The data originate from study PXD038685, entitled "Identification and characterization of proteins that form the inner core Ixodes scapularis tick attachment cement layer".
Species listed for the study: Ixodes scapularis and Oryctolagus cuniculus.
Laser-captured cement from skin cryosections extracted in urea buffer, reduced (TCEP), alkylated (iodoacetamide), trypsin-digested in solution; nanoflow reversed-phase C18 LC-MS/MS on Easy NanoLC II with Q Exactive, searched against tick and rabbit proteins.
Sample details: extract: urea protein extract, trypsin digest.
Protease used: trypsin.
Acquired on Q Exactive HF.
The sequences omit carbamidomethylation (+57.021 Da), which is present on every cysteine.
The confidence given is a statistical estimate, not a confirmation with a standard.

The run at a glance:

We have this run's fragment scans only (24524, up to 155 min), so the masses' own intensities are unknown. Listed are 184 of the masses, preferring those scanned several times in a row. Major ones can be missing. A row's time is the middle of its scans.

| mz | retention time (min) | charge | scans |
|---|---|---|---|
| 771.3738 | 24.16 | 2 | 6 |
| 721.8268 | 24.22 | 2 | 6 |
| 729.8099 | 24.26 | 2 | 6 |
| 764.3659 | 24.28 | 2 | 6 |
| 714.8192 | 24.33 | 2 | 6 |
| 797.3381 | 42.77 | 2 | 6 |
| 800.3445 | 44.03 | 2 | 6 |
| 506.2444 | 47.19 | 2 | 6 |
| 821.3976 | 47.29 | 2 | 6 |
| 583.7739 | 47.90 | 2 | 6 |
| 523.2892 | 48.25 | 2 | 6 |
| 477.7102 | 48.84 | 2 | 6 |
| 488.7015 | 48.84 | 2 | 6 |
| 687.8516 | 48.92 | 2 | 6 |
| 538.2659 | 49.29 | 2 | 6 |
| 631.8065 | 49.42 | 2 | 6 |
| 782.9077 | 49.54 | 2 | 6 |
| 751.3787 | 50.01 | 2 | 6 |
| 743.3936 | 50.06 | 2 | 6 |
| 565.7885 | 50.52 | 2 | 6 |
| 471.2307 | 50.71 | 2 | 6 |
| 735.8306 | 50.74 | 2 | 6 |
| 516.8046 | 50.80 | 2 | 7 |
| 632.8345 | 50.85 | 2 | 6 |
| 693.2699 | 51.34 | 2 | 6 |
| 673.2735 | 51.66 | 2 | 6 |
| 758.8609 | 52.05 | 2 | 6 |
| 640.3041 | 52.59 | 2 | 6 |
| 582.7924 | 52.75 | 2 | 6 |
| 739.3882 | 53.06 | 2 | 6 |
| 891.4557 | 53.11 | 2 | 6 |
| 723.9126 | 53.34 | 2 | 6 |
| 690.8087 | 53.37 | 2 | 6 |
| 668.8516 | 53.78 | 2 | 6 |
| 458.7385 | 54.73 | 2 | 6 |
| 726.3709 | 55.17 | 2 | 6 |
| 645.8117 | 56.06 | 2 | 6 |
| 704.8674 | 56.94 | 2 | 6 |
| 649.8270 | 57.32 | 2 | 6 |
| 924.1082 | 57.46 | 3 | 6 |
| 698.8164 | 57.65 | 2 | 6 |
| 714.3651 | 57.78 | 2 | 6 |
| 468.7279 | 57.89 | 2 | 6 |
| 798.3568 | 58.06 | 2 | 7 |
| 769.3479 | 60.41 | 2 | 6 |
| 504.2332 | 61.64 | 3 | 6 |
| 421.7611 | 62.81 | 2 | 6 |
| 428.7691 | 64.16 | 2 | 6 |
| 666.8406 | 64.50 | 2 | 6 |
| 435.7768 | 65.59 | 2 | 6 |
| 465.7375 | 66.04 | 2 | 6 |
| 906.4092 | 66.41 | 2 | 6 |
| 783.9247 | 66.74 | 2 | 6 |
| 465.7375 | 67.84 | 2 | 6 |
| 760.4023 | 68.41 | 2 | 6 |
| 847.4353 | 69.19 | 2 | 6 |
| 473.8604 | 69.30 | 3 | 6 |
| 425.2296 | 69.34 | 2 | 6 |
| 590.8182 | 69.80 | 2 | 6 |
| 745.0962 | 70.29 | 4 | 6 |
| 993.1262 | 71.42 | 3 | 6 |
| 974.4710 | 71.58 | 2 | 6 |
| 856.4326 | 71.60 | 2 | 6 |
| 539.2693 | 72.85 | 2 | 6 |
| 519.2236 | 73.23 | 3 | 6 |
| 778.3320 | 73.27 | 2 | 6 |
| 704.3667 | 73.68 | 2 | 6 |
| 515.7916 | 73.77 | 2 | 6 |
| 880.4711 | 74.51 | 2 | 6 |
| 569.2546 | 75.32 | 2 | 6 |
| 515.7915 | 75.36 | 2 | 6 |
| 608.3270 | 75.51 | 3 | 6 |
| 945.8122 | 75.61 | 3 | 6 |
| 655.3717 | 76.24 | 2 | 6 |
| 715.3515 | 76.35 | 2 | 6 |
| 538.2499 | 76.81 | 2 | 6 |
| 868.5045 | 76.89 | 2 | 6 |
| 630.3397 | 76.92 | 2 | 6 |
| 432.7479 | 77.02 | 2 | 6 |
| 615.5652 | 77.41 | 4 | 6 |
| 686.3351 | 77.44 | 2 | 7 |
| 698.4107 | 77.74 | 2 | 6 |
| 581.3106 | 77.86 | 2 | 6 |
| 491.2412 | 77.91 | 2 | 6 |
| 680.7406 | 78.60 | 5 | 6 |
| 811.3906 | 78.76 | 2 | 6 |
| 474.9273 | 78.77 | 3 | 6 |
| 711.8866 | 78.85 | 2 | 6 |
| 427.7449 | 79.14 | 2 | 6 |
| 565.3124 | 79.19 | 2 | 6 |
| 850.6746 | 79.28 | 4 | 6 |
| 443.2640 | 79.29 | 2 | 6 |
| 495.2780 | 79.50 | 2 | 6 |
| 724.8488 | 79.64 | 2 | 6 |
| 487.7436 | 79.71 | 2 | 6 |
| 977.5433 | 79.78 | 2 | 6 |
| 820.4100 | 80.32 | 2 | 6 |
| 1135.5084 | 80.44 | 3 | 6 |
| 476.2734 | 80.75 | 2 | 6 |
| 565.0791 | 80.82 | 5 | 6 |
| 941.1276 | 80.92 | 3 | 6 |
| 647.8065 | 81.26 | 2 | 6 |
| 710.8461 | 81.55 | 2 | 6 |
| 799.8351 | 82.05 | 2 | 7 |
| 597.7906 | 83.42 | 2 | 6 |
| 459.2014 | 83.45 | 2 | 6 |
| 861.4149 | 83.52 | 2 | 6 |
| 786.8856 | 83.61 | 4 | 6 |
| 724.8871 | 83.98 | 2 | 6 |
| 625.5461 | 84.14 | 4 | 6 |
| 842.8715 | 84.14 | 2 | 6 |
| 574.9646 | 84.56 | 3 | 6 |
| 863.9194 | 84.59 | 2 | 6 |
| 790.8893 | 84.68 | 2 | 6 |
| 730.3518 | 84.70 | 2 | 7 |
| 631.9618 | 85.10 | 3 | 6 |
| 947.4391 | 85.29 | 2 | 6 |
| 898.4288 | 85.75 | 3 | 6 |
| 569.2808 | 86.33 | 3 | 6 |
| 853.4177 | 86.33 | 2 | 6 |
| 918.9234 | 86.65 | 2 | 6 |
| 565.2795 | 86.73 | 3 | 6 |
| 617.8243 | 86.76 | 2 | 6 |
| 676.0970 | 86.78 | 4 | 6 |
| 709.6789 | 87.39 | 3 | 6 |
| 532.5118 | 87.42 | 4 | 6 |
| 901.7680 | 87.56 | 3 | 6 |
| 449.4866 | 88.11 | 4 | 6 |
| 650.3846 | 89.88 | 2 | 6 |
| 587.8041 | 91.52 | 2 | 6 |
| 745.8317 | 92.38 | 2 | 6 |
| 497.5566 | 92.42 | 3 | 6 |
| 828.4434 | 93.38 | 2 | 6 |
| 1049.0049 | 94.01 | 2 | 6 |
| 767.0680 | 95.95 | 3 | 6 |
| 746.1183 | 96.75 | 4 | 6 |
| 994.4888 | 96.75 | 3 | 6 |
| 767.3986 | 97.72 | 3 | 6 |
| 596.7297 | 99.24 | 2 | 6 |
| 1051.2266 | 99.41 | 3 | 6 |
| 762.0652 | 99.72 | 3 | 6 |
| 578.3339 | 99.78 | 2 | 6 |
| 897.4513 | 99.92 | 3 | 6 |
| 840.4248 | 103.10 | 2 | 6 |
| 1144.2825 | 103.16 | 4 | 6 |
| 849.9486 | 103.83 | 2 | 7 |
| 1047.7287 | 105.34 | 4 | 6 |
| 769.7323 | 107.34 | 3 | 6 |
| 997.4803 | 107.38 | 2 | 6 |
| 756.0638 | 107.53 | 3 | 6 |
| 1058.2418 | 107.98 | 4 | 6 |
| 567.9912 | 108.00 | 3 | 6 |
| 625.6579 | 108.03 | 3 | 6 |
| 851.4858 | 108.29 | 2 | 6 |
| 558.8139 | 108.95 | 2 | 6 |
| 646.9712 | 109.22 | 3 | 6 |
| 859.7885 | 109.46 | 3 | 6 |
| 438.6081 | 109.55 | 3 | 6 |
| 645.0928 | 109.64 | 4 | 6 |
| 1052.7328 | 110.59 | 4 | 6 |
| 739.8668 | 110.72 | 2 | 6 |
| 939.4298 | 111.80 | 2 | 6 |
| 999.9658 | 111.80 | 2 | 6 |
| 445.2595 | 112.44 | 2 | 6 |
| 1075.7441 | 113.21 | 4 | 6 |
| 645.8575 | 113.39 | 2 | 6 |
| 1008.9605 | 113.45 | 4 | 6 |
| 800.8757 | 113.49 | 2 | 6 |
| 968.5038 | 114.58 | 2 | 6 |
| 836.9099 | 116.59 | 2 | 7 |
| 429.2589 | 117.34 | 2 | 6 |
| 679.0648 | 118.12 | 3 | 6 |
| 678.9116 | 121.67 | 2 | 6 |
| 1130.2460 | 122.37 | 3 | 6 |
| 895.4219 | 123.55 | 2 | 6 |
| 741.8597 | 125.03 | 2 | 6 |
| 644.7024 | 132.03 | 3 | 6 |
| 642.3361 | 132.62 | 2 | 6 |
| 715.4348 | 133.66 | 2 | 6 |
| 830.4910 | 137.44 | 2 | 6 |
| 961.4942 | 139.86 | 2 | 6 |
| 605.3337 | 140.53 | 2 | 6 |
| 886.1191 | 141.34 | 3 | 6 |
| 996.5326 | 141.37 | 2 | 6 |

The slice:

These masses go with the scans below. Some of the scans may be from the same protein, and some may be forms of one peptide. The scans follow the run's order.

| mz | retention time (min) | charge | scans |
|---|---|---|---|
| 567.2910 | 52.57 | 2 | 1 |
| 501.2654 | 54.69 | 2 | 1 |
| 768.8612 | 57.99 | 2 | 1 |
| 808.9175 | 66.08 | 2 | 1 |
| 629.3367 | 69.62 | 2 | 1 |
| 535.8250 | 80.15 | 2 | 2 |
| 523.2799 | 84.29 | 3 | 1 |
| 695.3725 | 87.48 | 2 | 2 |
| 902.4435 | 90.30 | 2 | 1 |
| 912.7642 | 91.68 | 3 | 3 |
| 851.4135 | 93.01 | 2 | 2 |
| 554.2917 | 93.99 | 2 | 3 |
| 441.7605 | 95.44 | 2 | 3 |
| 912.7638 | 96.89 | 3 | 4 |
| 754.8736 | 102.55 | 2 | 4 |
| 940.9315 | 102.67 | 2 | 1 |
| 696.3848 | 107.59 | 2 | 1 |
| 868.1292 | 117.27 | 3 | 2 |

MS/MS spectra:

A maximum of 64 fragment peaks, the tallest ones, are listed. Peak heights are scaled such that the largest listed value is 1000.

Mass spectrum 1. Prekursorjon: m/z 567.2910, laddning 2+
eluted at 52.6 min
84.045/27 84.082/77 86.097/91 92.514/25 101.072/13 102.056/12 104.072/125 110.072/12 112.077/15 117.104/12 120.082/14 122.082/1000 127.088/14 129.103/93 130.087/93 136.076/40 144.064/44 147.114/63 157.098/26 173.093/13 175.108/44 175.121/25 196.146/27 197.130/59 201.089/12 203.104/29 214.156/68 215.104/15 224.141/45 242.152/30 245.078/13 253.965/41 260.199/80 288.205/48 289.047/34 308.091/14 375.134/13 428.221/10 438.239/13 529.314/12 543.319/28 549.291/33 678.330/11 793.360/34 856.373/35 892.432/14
Annotated peaks: 130.09 is y1-NH3 | 129.10 is y1-H2O | 86.10 is immonium L/I | 260.20 is y2 | 84.08 is immonium K-NH3 | 214.16 is a2 | 147.11 is y1 | 224.14 is b2-H2O | 856.37 is b8-H2O | 793.36 is y7 | 549.29 is y5 | 242.15 is b2 | 84.05 is immonium E-H2O | 892.43 is y8 | 101.07 is a1 | 438.24 is b4-H2O | 102.06 is immonium E | 678.33 is y6
Assignment: QLVDESSDIK - secure, 99%

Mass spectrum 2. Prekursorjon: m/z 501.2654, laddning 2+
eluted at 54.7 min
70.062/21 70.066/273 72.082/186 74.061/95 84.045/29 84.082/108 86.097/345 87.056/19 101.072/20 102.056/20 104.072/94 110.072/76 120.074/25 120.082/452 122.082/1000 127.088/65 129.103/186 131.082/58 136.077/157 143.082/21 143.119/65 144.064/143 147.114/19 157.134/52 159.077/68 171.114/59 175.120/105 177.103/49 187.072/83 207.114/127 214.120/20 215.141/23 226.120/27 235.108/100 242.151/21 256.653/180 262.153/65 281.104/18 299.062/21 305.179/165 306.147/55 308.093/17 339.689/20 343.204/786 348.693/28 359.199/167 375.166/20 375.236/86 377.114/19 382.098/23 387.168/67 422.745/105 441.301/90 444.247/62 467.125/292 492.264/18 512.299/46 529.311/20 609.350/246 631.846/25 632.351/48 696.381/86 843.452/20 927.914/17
Annotated peaks: 120.08 is immonium F | 86.10 is immonium L/I | 70.07 is immonium P | 609.35 is y5 | 256.65 is y4++ | 305.18 is y5++ | 175.12 is y1 | 74.06 is a1 | 375.24 is y3 | 696.38 is y6 | 110.07 is immonium H | 159.08 is b2 | 262.15 is y2 | 131.08 is a2 | 306.15 is b3 | 512.30 is y4 | 348.69 is y6++ | 339.69 is y6-H2O++ | 375.17 is b4-H2O | 843.45 is y7 | 492.26 is precursor-H2O++
Assignment: TGFSPHLSR - secure, 99%

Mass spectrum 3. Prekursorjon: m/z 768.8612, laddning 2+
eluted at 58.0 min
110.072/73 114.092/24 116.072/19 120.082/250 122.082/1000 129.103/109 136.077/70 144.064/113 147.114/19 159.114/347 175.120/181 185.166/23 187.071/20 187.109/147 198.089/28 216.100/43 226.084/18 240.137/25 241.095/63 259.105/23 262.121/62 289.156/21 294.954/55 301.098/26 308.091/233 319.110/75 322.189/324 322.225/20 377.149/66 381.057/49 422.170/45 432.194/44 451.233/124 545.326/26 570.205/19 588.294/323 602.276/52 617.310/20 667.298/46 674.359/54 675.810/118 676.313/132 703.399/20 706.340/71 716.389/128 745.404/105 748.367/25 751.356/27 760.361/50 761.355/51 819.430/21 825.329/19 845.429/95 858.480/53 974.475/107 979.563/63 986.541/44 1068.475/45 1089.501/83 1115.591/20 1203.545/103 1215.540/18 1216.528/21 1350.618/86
Annotated peaks: 159.11 is a2 | 322.19 is y2 | 588.29 is y4 | 120.08 is immonium F | 175.12 is y1 | 187.11 is b2 | 676.31 is y10++ 13C | 716.39 is y5 | 451.23 is y3 | 675.81 is y10++ | 974.48 is y7 | 1203.55 is y9 | 845.43 is y6 | 1350.62 is y10 | 1089.50 is y8 | 110.07 is immonium H | 377.15 is internal FND | 262.12 is internal FN | 602.28 is y9++ | 667.30 is y10-NH3++ | 1068.48 is b9-H2O | 1215.54 is b10
Assignment: SVFNDEEKHEFR - secure, 99%

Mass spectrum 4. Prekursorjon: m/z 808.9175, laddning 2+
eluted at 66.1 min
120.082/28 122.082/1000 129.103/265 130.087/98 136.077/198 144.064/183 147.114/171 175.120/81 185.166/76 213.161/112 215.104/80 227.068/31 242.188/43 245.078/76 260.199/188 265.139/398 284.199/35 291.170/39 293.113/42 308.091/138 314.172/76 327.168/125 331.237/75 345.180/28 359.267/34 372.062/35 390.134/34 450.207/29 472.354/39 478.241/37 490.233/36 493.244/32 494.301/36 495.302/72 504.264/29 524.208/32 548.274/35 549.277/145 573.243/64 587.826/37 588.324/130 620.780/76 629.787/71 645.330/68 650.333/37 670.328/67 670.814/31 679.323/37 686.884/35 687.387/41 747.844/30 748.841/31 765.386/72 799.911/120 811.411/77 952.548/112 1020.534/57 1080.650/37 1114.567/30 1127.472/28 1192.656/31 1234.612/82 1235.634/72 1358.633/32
Annotated peaks: 129.10 is y1-H2O | 136.08 is immonium Y | 260.20 is y2 | 147.11 is y1 | 799.91 is precursor-H2O++ | 952.55 is y8 | 130.09 is y1-NH3 | 245.08 is b2 | 620.78 is b10-H2O++ | 629.79 is b10++ | 573.24 is b9++ | 242.19 is y2-H2O | 687.39 is y11++ 13C | 472.35 is y4 | 679.32 is b11++ | 1080.65 is y9 | 686.88 is y11++ | 359.27 is y3 | 390.13 is b3-H2O | 670.81 is b11-NH3++ | 227.07 is b2-H2O | 1192.66 is y10-NH3 | 1127.47 is b9-H2O
Assignment: EDYEKDEHVLVLK - secure, 99%

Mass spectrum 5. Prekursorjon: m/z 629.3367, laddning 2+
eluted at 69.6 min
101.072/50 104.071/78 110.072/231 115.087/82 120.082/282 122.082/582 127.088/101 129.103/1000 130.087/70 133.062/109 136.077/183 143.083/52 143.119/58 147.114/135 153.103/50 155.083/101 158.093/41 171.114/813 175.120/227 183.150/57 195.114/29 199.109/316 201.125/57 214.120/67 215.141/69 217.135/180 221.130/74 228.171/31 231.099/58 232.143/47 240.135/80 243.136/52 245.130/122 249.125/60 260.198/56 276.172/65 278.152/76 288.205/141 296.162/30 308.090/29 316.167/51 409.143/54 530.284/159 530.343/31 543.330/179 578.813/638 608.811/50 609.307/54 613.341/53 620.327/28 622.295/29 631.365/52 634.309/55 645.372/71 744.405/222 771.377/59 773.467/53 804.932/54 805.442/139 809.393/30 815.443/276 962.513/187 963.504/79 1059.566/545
Annotated peaks: 171.11 is a2 | 578.81 is y11++ | 1059.57 is y10 | 199.11 is b2 | 120.08 is immonium F | 815.44 is y8 | 175.12 is y1 | 744.41 is y7 | 962.51 is y9 | 217.14 is internal PF-CO | 543.33 is y5 | 530.28 is y10++ | 245.13 is internal PF | 278.15 is b3-H2O | 215.14 is internal TL | 613.34 is y6-NH3 | 316.17 is internal PFA | 232.14 is y2 | 158.09 is y1-NH3 | 296.16 is b3 | 195.11 is internal PP | 620.33 is precursor-H2O++
Assignment: TPPFANSPTLGR - secure, 99%

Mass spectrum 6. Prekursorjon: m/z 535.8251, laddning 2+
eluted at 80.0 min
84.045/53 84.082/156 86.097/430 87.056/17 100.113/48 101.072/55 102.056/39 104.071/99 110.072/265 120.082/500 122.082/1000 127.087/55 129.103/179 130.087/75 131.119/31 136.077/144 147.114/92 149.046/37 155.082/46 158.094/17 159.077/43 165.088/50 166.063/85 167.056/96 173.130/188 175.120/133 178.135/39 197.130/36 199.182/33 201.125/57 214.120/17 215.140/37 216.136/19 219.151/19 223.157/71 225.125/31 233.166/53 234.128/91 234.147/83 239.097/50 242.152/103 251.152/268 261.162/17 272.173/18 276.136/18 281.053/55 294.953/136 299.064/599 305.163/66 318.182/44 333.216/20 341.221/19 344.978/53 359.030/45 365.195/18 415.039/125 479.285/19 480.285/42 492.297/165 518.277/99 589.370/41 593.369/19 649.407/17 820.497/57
Annotated peaks: 120.08 is immonium F | 86.10 is immonium L/I | 251.15 is b2 | 110.07 is immonium H | 129.10 is y1-H2O | 84.08 is immonium K-NH3 | 147.11 is y1 | 234.15 is y2 | 130.09 is y1-NH3 | 223.16 is a2 | 820.50 is y7 | 480.29 is y4 | 333.22 is y3 | 593.37 is y5 | 216.14 is y2-H2O | 479.29 is y8++ | 341.22 is internal NLL | 365.20 is b3 | 87.06 is immonium N
Assignment: LHNLLFVSK - secure, 99%

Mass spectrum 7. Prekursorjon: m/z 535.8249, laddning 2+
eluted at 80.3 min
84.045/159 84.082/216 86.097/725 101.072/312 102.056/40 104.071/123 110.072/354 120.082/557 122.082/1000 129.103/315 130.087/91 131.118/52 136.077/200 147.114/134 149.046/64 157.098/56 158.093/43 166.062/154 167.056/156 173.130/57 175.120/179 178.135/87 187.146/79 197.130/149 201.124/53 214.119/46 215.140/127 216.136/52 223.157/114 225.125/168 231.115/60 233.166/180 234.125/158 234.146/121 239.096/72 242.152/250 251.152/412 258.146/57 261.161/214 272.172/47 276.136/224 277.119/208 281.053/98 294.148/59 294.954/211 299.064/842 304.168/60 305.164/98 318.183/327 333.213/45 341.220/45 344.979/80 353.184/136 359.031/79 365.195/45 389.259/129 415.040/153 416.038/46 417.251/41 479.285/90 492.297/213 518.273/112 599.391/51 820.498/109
The same precursor as scan 6 and at about the same time. The peaks in common include that scan's b2, b3, y1, y2, y3, y7 and y8++.
Annotated peaks: 86.10 is immonium L/I | 120.08 is immonium F | 251.15 is b2 | 110.07 is immonium H | 129.10 is y1-H2O | 84.08 is immonium K-NH3 | 147.11 is y1 | 234.15 is y2 | 223.16 is a2 | 820.50 is y7 | 130.09 is y1-NH3 | 479.29 is y8++ | 216.14 is y2-H2O | 341.22 is internal NLL | 333.21 is y3 | 365.20 is b3
Assignment: LHNLLFVSK - secure, 99%

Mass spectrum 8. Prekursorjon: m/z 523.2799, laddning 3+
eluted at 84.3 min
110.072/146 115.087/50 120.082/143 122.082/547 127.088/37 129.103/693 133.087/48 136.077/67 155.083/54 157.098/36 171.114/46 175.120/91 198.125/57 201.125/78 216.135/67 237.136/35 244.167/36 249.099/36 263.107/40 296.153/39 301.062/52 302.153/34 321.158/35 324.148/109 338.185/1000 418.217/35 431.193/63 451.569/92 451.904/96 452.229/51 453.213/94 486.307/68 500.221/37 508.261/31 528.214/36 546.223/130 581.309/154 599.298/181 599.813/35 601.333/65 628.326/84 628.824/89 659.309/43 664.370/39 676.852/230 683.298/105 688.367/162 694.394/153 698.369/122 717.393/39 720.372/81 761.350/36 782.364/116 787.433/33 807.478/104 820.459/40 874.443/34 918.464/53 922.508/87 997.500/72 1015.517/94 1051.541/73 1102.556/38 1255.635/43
Annotated peaks: 338.19 is y2 | 676.85 is y11++ | 581.31 is y4 | 694.39 is y5 | 120.08 is immonium F | 546.22 is internal PGFED | 807.48 is y6 | 451.90 is y11+++ 13C | 453.21 is y3 | 451.57 is y11+++ | 175.12 is y1 | 628.82 is y10++ 13C | 922.51 is y7 | 628.33 is y10++ | 720.37 is y12++ | 1051.54 is y8 | 136.08 is immonium Y | 216.14 is b2 | 431.19 is internal PGFE | 198.13 is b2-H2O | 155.08 is internal PG | 659.31 is internal PGFEDI | 1255.64 is y10 | 127.09 is internal PG-CO | 761.35 is b7 | 157.10 is b3++ | 321.16 is y2-NH3 | 599.81 is y9++ | 302.15 is internal PGF | 874.44 is b8
Assignment: KSPGFEDILKDYR - secure, 99%
Probably mixed in: HWPFDVVSDGGKPK/3 at m/z 523.60, with 244.17 is y2 | 324.15 is b2 | 486.31 is y5 | 601.33 is y6 | 683.30 is b5 | 688.37 is y7 | 782.36 is b6 | 787.43 is y8

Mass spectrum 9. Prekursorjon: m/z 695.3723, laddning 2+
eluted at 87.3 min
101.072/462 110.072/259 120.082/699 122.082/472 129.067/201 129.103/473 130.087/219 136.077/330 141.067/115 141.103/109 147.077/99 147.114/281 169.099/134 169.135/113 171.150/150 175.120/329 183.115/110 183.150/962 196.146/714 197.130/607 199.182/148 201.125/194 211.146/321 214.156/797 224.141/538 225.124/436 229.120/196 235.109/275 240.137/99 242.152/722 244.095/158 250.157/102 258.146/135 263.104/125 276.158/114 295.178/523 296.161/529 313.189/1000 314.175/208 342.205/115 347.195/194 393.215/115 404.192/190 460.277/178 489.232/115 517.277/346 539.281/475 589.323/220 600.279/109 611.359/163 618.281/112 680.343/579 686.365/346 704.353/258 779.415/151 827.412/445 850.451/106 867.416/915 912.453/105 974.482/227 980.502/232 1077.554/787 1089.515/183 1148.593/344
Annotated peaks: 313.19 is b3 | 183.15 is internal PI-CO | 867.42 is y7 | 214.16 is a2 | 1077.55 is y9 | 242.15 is b2 | 224.14 is b2-H2O | 296.16 is b3-NH3 | 295.18 is b3-H2O | 539.28 is y9++ | 129.10 is y1-H2O | 101.07 is a1 | 225.12 is b2-NH3 | 686.37 is precursor-H2O++ | 1148.59 is y10 | 136.08 is immonium Y | 211.15 is internal PI | 147.11 is y1 | 704.35 is y6 | 980.50 is y8 | 589.32 is y5 | 130.09 is y1-NH3 | 314.18 is internal ELA | 347.20 is y3 | 460.28 is y4 | 258.15 is y2-H2O | 169.10 is internal AP | 393.22 is b4-NH3 | 276.16 is y2 | 618.28 is internal PIYDE | 141.10 is internal AP-CO | 912.45 is b8-H2O
Assignment: QLAPIYDELAEK - secure, 99%
Probably mixed in: SSQDFFYLNDR/2 at m/z 696.32, with 175.12 is y1 | 404.19 is y3 | 517.28 is y4 | 680.34 is y5 | 827.41 is y6 | 974.48 is y7

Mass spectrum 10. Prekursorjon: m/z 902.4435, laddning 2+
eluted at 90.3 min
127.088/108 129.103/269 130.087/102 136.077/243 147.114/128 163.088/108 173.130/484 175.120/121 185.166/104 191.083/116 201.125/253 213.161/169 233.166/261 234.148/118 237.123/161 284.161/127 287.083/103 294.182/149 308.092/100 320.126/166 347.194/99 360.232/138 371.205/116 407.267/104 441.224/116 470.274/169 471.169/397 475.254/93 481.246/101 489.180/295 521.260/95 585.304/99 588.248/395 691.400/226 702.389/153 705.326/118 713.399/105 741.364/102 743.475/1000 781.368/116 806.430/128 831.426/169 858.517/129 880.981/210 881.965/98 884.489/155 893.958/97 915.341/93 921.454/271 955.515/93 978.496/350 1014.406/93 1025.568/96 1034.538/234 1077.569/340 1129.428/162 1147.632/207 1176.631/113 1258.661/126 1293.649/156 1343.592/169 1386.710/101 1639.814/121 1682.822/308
Annotated peaks: 213.16 is b2 | 1343.59 is y11 | 1129.43 is y9 | 360.23 is b3 | 175.12 is y1 | 441.22 is y3 | 185.17 is a2 | 915.34 is y7 | 1014.41 is y8
Assignment: VLFVTIDVDDEDHER as its M+2 isotope - probable, 90%

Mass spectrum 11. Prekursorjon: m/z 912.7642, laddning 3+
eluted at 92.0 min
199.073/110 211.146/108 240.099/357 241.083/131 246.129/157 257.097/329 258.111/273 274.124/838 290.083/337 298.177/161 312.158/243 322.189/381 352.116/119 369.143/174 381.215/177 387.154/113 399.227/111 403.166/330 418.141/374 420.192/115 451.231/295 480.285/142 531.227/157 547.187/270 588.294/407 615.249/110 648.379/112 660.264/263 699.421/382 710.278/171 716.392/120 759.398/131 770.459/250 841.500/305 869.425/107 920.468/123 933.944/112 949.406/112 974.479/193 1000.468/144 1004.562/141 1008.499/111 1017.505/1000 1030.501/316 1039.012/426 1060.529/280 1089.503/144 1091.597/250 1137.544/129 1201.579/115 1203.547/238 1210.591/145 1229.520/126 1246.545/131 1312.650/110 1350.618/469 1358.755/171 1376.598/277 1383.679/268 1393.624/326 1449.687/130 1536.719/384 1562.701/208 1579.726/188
Annotated peaks: nothing assigned
Assignment: no peptide assigned

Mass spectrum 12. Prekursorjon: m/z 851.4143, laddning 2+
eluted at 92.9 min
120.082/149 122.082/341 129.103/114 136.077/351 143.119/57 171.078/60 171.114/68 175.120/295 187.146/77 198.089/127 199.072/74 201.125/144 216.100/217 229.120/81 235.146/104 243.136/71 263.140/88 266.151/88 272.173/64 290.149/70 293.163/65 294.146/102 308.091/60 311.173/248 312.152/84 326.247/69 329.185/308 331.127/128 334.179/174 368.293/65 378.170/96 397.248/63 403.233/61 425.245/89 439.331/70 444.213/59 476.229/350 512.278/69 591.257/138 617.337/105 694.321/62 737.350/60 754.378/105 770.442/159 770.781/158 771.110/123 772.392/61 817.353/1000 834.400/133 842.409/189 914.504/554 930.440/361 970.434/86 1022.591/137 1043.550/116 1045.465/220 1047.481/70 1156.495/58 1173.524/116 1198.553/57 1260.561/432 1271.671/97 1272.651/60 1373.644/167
Annotated peaks: 817.35 is y6 | 1260.56 is y10 | 930.44 is y7 | 476.23 is y3 | 329.19 is b3 | 175.12 is y1 | 311.17 is b3-H2O | 1045.47 is y8 | 216.10 is b2 | 842.41 is precursor-H2O++ | 1373.64 is y11 | 201.13 is internal SL | 591.26 is y4 | 331.13 is internal SQD | 198.09 is b2-H2O | 1173.52 is y9 | 754.38 is b7-H2O | 425.25 is b4-NH3 | 229.12 is internal DL | 199.07 is b2-NH3 | 290.15 is y2 | 512.28 is b5-NH3 | 772.39 is b7 | 444.21 is internal LSQD | 1156.50 is y9-NH3
Assignment: QSLLSQDLPEDWDR - secure, 99%

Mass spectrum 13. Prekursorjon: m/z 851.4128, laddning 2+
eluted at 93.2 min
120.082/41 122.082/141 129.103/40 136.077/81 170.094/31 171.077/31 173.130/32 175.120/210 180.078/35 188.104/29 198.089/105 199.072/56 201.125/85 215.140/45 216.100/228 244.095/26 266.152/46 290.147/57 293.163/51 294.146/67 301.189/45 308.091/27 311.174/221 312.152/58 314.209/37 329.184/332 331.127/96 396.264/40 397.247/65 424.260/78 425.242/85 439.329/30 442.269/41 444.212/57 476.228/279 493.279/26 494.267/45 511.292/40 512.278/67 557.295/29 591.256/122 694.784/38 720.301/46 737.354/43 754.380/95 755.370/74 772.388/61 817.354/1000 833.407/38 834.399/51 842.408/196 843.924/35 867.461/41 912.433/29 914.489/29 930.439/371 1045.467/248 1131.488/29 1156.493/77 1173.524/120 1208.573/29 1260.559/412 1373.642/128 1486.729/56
Same precursor as scan 12 and at about the same time. The peaks in common include scan 12's y3, y4, y6, y7, y8, y9, y10 and y11.
Annotated peaks: 817.35 is y6 | 1260.56 is y10 | 930.44 is y7 | 329.18 is b3 | 476.23 is y3 | 1045.47 is y8 | 216.10 is b2 | 311.17 is b3-H2O | 175.12 is y1 | 842.41 is precursor-H2O++ | 1373.64 is y11 | 591.26 is y4 | 1173.52 is y9 | 198.09 is b2-H2O | 331.13 is internal SQD | 754.38 is b7-H2O | 425.24 is b4-NH3 | 201.13 is internal SL | 424.26 is b4-H2O | 1156.49 is y9-NH3 | 512.28 is b5-NH3 | 772.39 is b7 | 444.21 is internal LSQD | 290.15 is y2 | 199.07 is b2-NH3 | 1486.73 is y12 | 720.30 is y5 | 301.19 is a3 | 442.27 is b4 | 867.46 is b8-H2O | 511.29 is b5-H2O | 314.21 is internal SLL | 173.13 is internal SL-CO | 912.43 is y7-H2O | 188.10 is a2 | 244.10 is internal QD
Assignment: QSLLSQDLPEDWDR - secure, 99%

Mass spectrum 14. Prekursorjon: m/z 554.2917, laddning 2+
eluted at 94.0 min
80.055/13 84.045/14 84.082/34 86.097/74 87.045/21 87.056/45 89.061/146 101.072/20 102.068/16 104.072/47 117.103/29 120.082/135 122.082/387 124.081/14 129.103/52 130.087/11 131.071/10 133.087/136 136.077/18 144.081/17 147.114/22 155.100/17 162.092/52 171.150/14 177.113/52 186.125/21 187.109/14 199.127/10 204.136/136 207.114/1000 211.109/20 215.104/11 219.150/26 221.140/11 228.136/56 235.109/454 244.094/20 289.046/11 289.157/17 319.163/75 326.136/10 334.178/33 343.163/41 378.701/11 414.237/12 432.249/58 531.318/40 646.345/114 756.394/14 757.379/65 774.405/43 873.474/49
Annotated peaks: 207.11 is a2 | 235.11 is b2 | 204.14 is y2 | 120.08 is immonium F | 646.35 is y6 | 319.16 is y3 | 86.10 is immonium L/I | 757.38 is y7-NH3 | 432.25 is y4 | 228.14 is internal VQ | 129.10 is y1-H2O | 873.47 is y8 | 774.41 is y7 | 343.16 is internal VQD | 531.32 is y5 | 84.08 is immonium K-NH3 | 334.18 is b3 | 147.11 is y1 | 186.13 is y2-H2O | 244.09 is internal QD | 101.07 is immonium Q | 756.39 is y7-H2O | 84.05 is immonium Q-NH3 | 187.11 is y2-NH3 | 414.24 is y4-H2O | 215.10 is internal DV | 130.09 is y1-NH3 | 378.70 is y7-H2O++
Assignment: SFVQDVLDGK - secure, 99%

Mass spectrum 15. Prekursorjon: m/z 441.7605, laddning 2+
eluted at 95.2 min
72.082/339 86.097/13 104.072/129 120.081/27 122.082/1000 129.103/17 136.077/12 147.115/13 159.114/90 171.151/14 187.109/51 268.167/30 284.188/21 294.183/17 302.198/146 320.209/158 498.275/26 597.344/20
Annotated peaks: 72.08 is immonium V | 159.11 is a2 | 187.11 is b2 | 268.17 is b3-H2O | 120.08 is immonium F | 498.28 is y4 | 597.34 is y5 | 294.18 is y2 | 129.10 is y1-H2O | 147.12 is y1
Assignment: VSVVGFFK - secure, 99%

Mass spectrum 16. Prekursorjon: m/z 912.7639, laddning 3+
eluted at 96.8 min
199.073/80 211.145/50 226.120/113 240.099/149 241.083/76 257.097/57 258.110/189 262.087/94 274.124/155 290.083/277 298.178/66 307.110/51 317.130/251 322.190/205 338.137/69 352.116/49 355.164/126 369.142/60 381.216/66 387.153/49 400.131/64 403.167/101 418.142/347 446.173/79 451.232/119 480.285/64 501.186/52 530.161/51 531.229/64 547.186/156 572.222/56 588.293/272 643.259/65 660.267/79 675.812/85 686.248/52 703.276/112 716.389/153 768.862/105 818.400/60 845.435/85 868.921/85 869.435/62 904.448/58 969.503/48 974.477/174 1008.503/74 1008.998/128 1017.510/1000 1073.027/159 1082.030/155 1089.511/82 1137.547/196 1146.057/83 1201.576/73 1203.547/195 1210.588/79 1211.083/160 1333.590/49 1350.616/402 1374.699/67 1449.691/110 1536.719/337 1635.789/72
Compared with scan 3, the neutral mass is about 1199.56 Da heavier. The peaks in common include scan 3's y4, y5, y6, y7, y8, y9, y10 and y10++.
Annotated peaks: 1017.51 is y17++ | 1350.62 is y10 | 418.14 is internal CEQ | 1536.72 is y12 | 290.08 is internal CE | 588.29 is y4 | 317.13 is b2 | 322.19 is y2 | 1137.55 is y19-NH3++ | 1203.55 is y9 | 258.11 is internal EQ | 974.48 is y7 | 1211.08 is y20++ 13C | 1073.03 is y18-H2O++ | 547.19 is internal CEQE | 1082.03 is y18++ | 716.39 is y5 | 240.10 is internal EQ-H2O | 1009.00 is y17-NH3++ | 355.16 is internal QEP | 451.23 is y3 | 226.12 is y3++ | 703.28 is b5 | 1449.69 is y11 | 768.86 is y12++ | 262.09 is internal CE-CO | 868.92 is y14++ | 845.44 is y6 | 675.81 is y10++ | 1146.06 is y19++ | 1089.51 is y8 | 446.17 is b3 | 1210.59 is y20++ | 1008.50 is y17-H2O++ | 1201.58 is y20-H2O++ | 1635.79 is y13 | 298.18 is internal PLS | 400.13 is internal CEQ-H2O | 369.14 is internal EQE-H2O | 818.40 is y13++ | 686.25 is b5-NH3 | 211.15 is internal PL | 387.15 is internal EQE | 1333.59 is y10-NH3
Assignment: (carb)-LCEQEPLSTVSVFNDEEKHEFR - favoured, 70%

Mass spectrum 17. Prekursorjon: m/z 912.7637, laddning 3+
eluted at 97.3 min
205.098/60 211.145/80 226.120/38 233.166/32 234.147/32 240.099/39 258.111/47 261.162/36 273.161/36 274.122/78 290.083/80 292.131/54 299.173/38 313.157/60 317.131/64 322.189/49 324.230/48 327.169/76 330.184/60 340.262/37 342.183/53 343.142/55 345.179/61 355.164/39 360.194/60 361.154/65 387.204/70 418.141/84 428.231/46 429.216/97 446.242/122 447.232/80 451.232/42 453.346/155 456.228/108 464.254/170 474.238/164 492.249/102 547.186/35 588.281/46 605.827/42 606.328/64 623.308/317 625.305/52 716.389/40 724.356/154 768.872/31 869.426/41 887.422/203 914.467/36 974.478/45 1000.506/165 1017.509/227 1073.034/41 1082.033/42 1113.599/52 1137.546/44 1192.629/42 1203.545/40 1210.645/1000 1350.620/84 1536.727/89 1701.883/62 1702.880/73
Relative to scan 3, the neutral mass is about 1199.56 Da heavier. Recurring here: scan 3's y2, y3, y5, y7, y9 and y10.
Annotated peaks: 1017.51 is y17++ | 1536.73 is y12 | 1350.62 is y10 | 317.13 is b2 | 322.19 is y2 | 974.48 is y7 | 1137.55 is y19-NH3++ | 451.23 is y3 | 1082.03 is y18++ | 1073.03 is y18-H2O++ | 716.39 is y5 | 1203.55 is y9 | 226.12 is y3++ | 768.87 is y12++
Assignment: (carb)-LCEQEPLSTVSVFNDEEKHEFR - probable, 85%

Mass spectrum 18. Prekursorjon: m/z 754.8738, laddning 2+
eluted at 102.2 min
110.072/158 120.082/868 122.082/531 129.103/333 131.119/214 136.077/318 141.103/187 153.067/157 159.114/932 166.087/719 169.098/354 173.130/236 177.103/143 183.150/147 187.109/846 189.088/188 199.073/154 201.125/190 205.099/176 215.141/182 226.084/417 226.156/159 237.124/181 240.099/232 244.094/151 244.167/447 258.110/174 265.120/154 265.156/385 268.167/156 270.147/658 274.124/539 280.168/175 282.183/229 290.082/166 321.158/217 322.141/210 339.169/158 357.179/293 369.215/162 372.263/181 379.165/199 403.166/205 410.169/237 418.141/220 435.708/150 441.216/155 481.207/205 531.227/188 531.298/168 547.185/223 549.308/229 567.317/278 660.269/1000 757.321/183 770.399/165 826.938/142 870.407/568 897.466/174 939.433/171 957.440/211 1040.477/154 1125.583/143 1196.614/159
Annotated peaks: 660.27 is b5 | 120.08 is immonium F | 166.09 is y1 | 870.41 is b7 | 274.12 is b2 | 265.16 is y2 | 547.19 is internal CEQE | 418.14 is internal CEQ | 957.44 is b8 | 403.17 is b3 | 531.23 is b4 | 757.32 is b6 | 939.43 is b8-H2O | 1040.48 is b9-H2O
Assignment: LCEQEPLSTVSVF - secure, 99%

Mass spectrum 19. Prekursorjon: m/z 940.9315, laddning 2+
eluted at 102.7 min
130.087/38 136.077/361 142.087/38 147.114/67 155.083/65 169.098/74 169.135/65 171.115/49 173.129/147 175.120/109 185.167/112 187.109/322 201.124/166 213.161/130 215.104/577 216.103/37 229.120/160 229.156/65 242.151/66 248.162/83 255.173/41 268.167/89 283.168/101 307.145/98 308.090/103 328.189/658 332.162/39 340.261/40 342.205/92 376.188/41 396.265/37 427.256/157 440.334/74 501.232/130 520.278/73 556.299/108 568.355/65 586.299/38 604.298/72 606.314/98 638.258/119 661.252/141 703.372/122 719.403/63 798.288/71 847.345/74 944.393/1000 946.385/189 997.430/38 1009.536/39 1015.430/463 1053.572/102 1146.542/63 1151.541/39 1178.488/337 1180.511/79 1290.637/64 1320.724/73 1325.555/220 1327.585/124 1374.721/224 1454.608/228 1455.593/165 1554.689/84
Annotated peaks: 944.39 is y7 | 328.19 is b3 | 215.10 is b2 | 1015.43 is y8 | 136.08 is immonium Y | 1178.49 is y9 | 187.11 is a2 | 1454.61 is y11 | 1325.56 is y10 | 201.12 is internal VE-CO | 229.12 is internal VE | 427.26 is b4 | 661.25 is y5 | 213.16 is internal VL | 501.23 is y4 | 703.37 is b6 | 638.26 is internal PWCGH | 185.17 is internal VL-CO | 556.30 is b5 | 307.15 is y2 | 342.21 is internal LVE | 169.10 is internal AP | 847.35 is y6 | 798.29 is internal PWCGHC | 147.11 is y1 | 376.19 is internal VEF | 332.16 is internal YAP | 130.09 is y1-NH3
Assignment: DVLVEFYAPWCGHCK - secure, 99%

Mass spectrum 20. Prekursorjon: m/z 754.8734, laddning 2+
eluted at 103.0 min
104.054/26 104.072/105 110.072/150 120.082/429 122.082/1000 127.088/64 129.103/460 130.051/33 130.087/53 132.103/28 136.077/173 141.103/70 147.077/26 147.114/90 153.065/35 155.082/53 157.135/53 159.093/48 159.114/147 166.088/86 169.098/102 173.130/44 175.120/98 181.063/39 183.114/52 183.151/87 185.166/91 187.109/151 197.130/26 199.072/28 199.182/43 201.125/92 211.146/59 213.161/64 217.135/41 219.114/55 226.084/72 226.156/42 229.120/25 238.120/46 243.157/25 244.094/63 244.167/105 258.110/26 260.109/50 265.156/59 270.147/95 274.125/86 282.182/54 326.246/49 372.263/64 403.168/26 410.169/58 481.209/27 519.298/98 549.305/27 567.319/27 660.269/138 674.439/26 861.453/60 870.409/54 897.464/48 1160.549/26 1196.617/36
Same precursor as scan 18. Shared peaks include scan 18's b2, b3, b5, b7, y1 and y2.
Annotated peaks: 120.08 is immonium F | 660.27 is b5 | 166.09 is y1 | 274.13 is b2 | 265.16 is y2 | 870.41 is b7 | 403.17 is b3
Assignment: LCEQEPLSTVSVF - favoured, 75%

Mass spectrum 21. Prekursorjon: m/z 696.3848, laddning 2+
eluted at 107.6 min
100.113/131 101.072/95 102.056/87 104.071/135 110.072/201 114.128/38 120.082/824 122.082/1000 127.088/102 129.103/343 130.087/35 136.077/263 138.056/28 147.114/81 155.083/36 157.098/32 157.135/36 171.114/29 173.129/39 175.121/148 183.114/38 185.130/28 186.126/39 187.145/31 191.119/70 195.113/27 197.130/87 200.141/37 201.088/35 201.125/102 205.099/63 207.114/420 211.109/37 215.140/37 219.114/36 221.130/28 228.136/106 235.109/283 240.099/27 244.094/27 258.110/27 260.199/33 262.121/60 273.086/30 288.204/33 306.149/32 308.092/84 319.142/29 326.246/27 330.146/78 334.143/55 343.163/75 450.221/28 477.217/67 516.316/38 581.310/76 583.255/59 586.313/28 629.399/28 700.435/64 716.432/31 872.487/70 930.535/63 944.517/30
Annotated peaks: 120.08 is immonium F | 207.11 is a2 | 129.10 is y1-H2O | 235.11 is b2 | 101.07 is immonium Q | 147.11 is y1 | 343.16 is internal VQD | 930.54 is y8 | 130.09 is y1-NH3 | 260.20 is y2 | 716.43 is y6 | 586.31 is y5-NH3
Assignment: SFVQDVLDGK(carb)LK - outside chance, 35%

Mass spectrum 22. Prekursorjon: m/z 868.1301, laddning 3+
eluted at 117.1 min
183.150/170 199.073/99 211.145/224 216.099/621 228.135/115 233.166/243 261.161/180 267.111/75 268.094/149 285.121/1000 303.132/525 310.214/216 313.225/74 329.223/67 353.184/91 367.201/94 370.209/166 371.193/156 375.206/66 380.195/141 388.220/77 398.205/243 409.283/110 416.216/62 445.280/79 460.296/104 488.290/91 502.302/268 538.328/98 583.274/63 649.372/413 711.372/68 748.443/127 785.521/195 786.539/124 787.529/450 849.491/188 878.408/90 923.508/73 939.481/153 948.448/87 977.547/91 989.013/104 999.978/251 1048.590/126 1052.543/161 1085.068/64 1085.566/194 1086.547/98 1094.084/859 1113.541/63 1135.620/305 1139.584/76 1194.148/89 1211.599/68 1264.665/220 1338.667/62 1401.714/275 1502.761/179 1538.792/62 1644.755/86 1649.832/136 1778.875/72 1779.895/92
Annotated peaks: 285.12 is b3-H2O | 1094.08 is y20++ | 216.10 is b2 | 303.13 is b3 | 649.37 is y6 | 1135.62 is y11 | 1401.71 is y13 | 502.30 is y5 | 398.21 is b4-H2O | 211.15 is internal LP | 1264.67 is y12 | 310.21 is internal PLV | 1085.57 is y20-NH3++ | 849.49 is y8 | 1502.76 is y14 | 183.15 is internal LP-CO | 939.48 is y17++ | 1649.83 is y15 | 748.44 is y7 | 1048.59 is y10 | 409.28 is internal PLVV | 989.01 is y18++ | 199.07 is b2-NH3 | 538.33 is internal PLVVE | 977.55 is y9 | 1194.15 is y22++ | 445.28 is y4 | 388.22 is a4 | 267.11 is internal HE | 1778.88 is y16 | 1085.07 is y20-H2O++ | 416.22 is b4
Assignment: TNSLPLVVEFTHESAQTVFGGQIK - secure, 99%
Probably mixed in: IFLGGLPASVNESDLHAFFSEYGK/3 at m/z 866.77, with 261.16 is b2 | 367.20 is y3 | 488.29 is b5 | 583.27 is y5 | 948.45 is y8

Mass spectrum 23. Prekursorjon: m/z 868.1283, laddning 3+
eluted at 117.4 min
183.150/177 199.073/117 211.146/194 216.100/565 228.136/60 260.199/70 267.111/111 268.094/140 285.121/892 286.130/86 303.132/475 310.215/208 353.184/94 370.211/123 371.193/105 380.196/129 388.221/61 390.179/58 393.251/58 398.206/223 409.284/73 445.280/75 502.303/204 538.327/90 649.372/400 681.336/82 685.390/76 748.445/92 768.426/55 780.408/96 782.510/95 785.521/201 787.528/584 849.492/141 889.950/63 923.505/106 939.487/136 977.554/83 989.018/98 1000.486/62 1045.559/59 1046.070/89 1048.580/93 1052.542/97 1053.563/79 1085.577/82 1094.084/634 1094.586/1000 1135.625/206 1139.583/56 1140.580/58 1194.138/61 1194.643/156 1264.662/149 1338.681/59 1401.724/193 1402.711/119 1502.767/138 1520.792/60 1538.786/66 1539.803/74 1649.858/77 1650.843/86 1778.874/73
The same precursor as scan 22 and at about the same time. Recurring here: that scan's y13, y14, y15, y16, y17++, y18++, y20++ and y22++.
Annotated peaks: 1094.59 is y20++ 13C | 285.12 is b3-H2O | 1094.08 is y20++ | 216.10 is b2 | 303.13 is b3 | 649.37 is y6 | 398.21 is b4-H2O | 310.22 is internal PLV | 1135.63 is y11 | 502.30 is y5 | 211.15 is internal LP | 1401.72 is y13 | 183.15 is internal LP-CO | 1194.64 is y22++ 13C | 1264.66 is y12 | 849.49 is y8 | 1502.77 is y14 | 939.49 is y17++ | 199.07 is b2-NH3 | 267.11 is internal HE | 989.02 is y18++ | 1048.58 is y10 | 748.45 is y7 | 538.33 is internal PLVVE | 977.55 is y9 | 1085.58 is y20-NH3++ | 1649.86 is y15 | 445.28 is y4 | 1778.87 is y16 | 409.28 is internal PLVV | 260.20 is y2 | 889.95 is y16++ | 1194.14 is y22++ | 1045.56 is y19++ | 390.18 is internal FGGQ
Assignment: TNSLPLVVEFTHESAQTVFGGQIK - secure, 99%

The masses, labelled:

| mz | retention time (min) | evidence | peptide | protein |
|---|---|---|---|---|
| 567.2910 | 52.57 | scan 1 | QLVDESSDIK | Protein disulfide-isomerase (B7Q9F1) |
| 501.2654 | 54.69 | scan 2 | TGFSPHLSR | Putative adenylate cyclase terminal-differentiation specific (A0A4D5RJM9) |
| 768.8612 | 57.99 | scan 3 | SVFNDEEKHEFR | Ricinusin, putative (B7QMQ5) |
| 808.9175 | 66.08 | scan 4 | EDYEKDEHVLVLK | Protein disulfide-isomerase (B7Q9F1) |
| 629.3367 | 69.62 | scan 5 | TPPFANSPTLGR | Putative adenylate cyclase terminal-differentiation specific (A0A4D5RJM9) |
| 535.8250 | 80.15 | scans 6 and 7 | LHNLLFVSK | Protein disulfide-isomerase (B7Q9F1) |
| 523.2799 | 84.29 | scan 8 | KSPGFEDILKDYR | Protein disulfide-isomerase (B7Q9F1) |
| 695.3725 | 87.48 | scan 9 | QLAPIYDELAEK | Protein disulfide-isomerase (B7Q9F1) |
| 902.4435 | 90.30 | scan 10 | VLFVTIDVDDEDHER as its M+2 isotope | Protein disulfide-isomerase (B7Q9F1) |
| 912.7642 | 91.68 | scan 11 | unlabelled | - |
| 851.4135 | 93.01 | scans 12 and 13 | QSLLSQDLPEDWDR | Protein disulfide-isomerase (B7Q9F1) |
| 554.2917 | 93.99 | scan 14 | SFVQDVLDGK | Protein disulfide-isomerase (B7Q9F1) |
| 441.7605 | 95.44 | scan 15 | VSVVGFFK | Protein disulfide-isomerase (B7Q9F1) |
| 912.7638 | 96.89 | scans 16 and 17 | (carb)-LCEQEPLSTVSVFNDEEKHEFR | Ricinusin, putative (B7QMQ5) |
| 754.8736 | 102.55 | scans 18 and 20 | LCEQEPLSTVSVF | Ricinusin, putative (B7QMQ5) |
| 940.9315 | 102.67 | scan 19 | DVLVEFYAPWCGHCK | Protein disulfide-isomerase (B7Q9F1) |
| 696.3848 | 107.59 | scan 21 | SFVQDVLDGK(carb)LK (only a guess) | Protein disulfide-isomerase (B7Q9F1), if the peptide is right |
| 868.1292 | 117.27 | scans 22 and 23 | TNSLPLVVEFTHESAQTVFGGQIK | Protein disulfide-isomerase (B7Q9F1) |

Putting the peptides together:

- Scans 1, 4, 6, 7, 8, 9, 10, 12, 13, 14, 15, 19, 22 and 23: 11 peptides of Protein disulfide-isomerase (8037869, B7Q9F1). These scans cover residues 19-31, 70-79, 153-160, 229-274, 284-298, 339-348, 351-364 and 385-411 of its 500 residues. Scan 21 may belong here too.
- Scans 2 and 5: 2 peptides of Putative adenylate cyclase terminal-differentiation specific (A0A4D5RJM9). These scans cover residues 513-521 and 570-581 of its 637 residues.
- Scans 3, 17 and 18: 3 peptides of Ricinusin, putative (IscW_ISCW023901, B7QMQ5). These scans cover residues 82-103 of its 124 residues. Scans 16 and 20 may belong here too.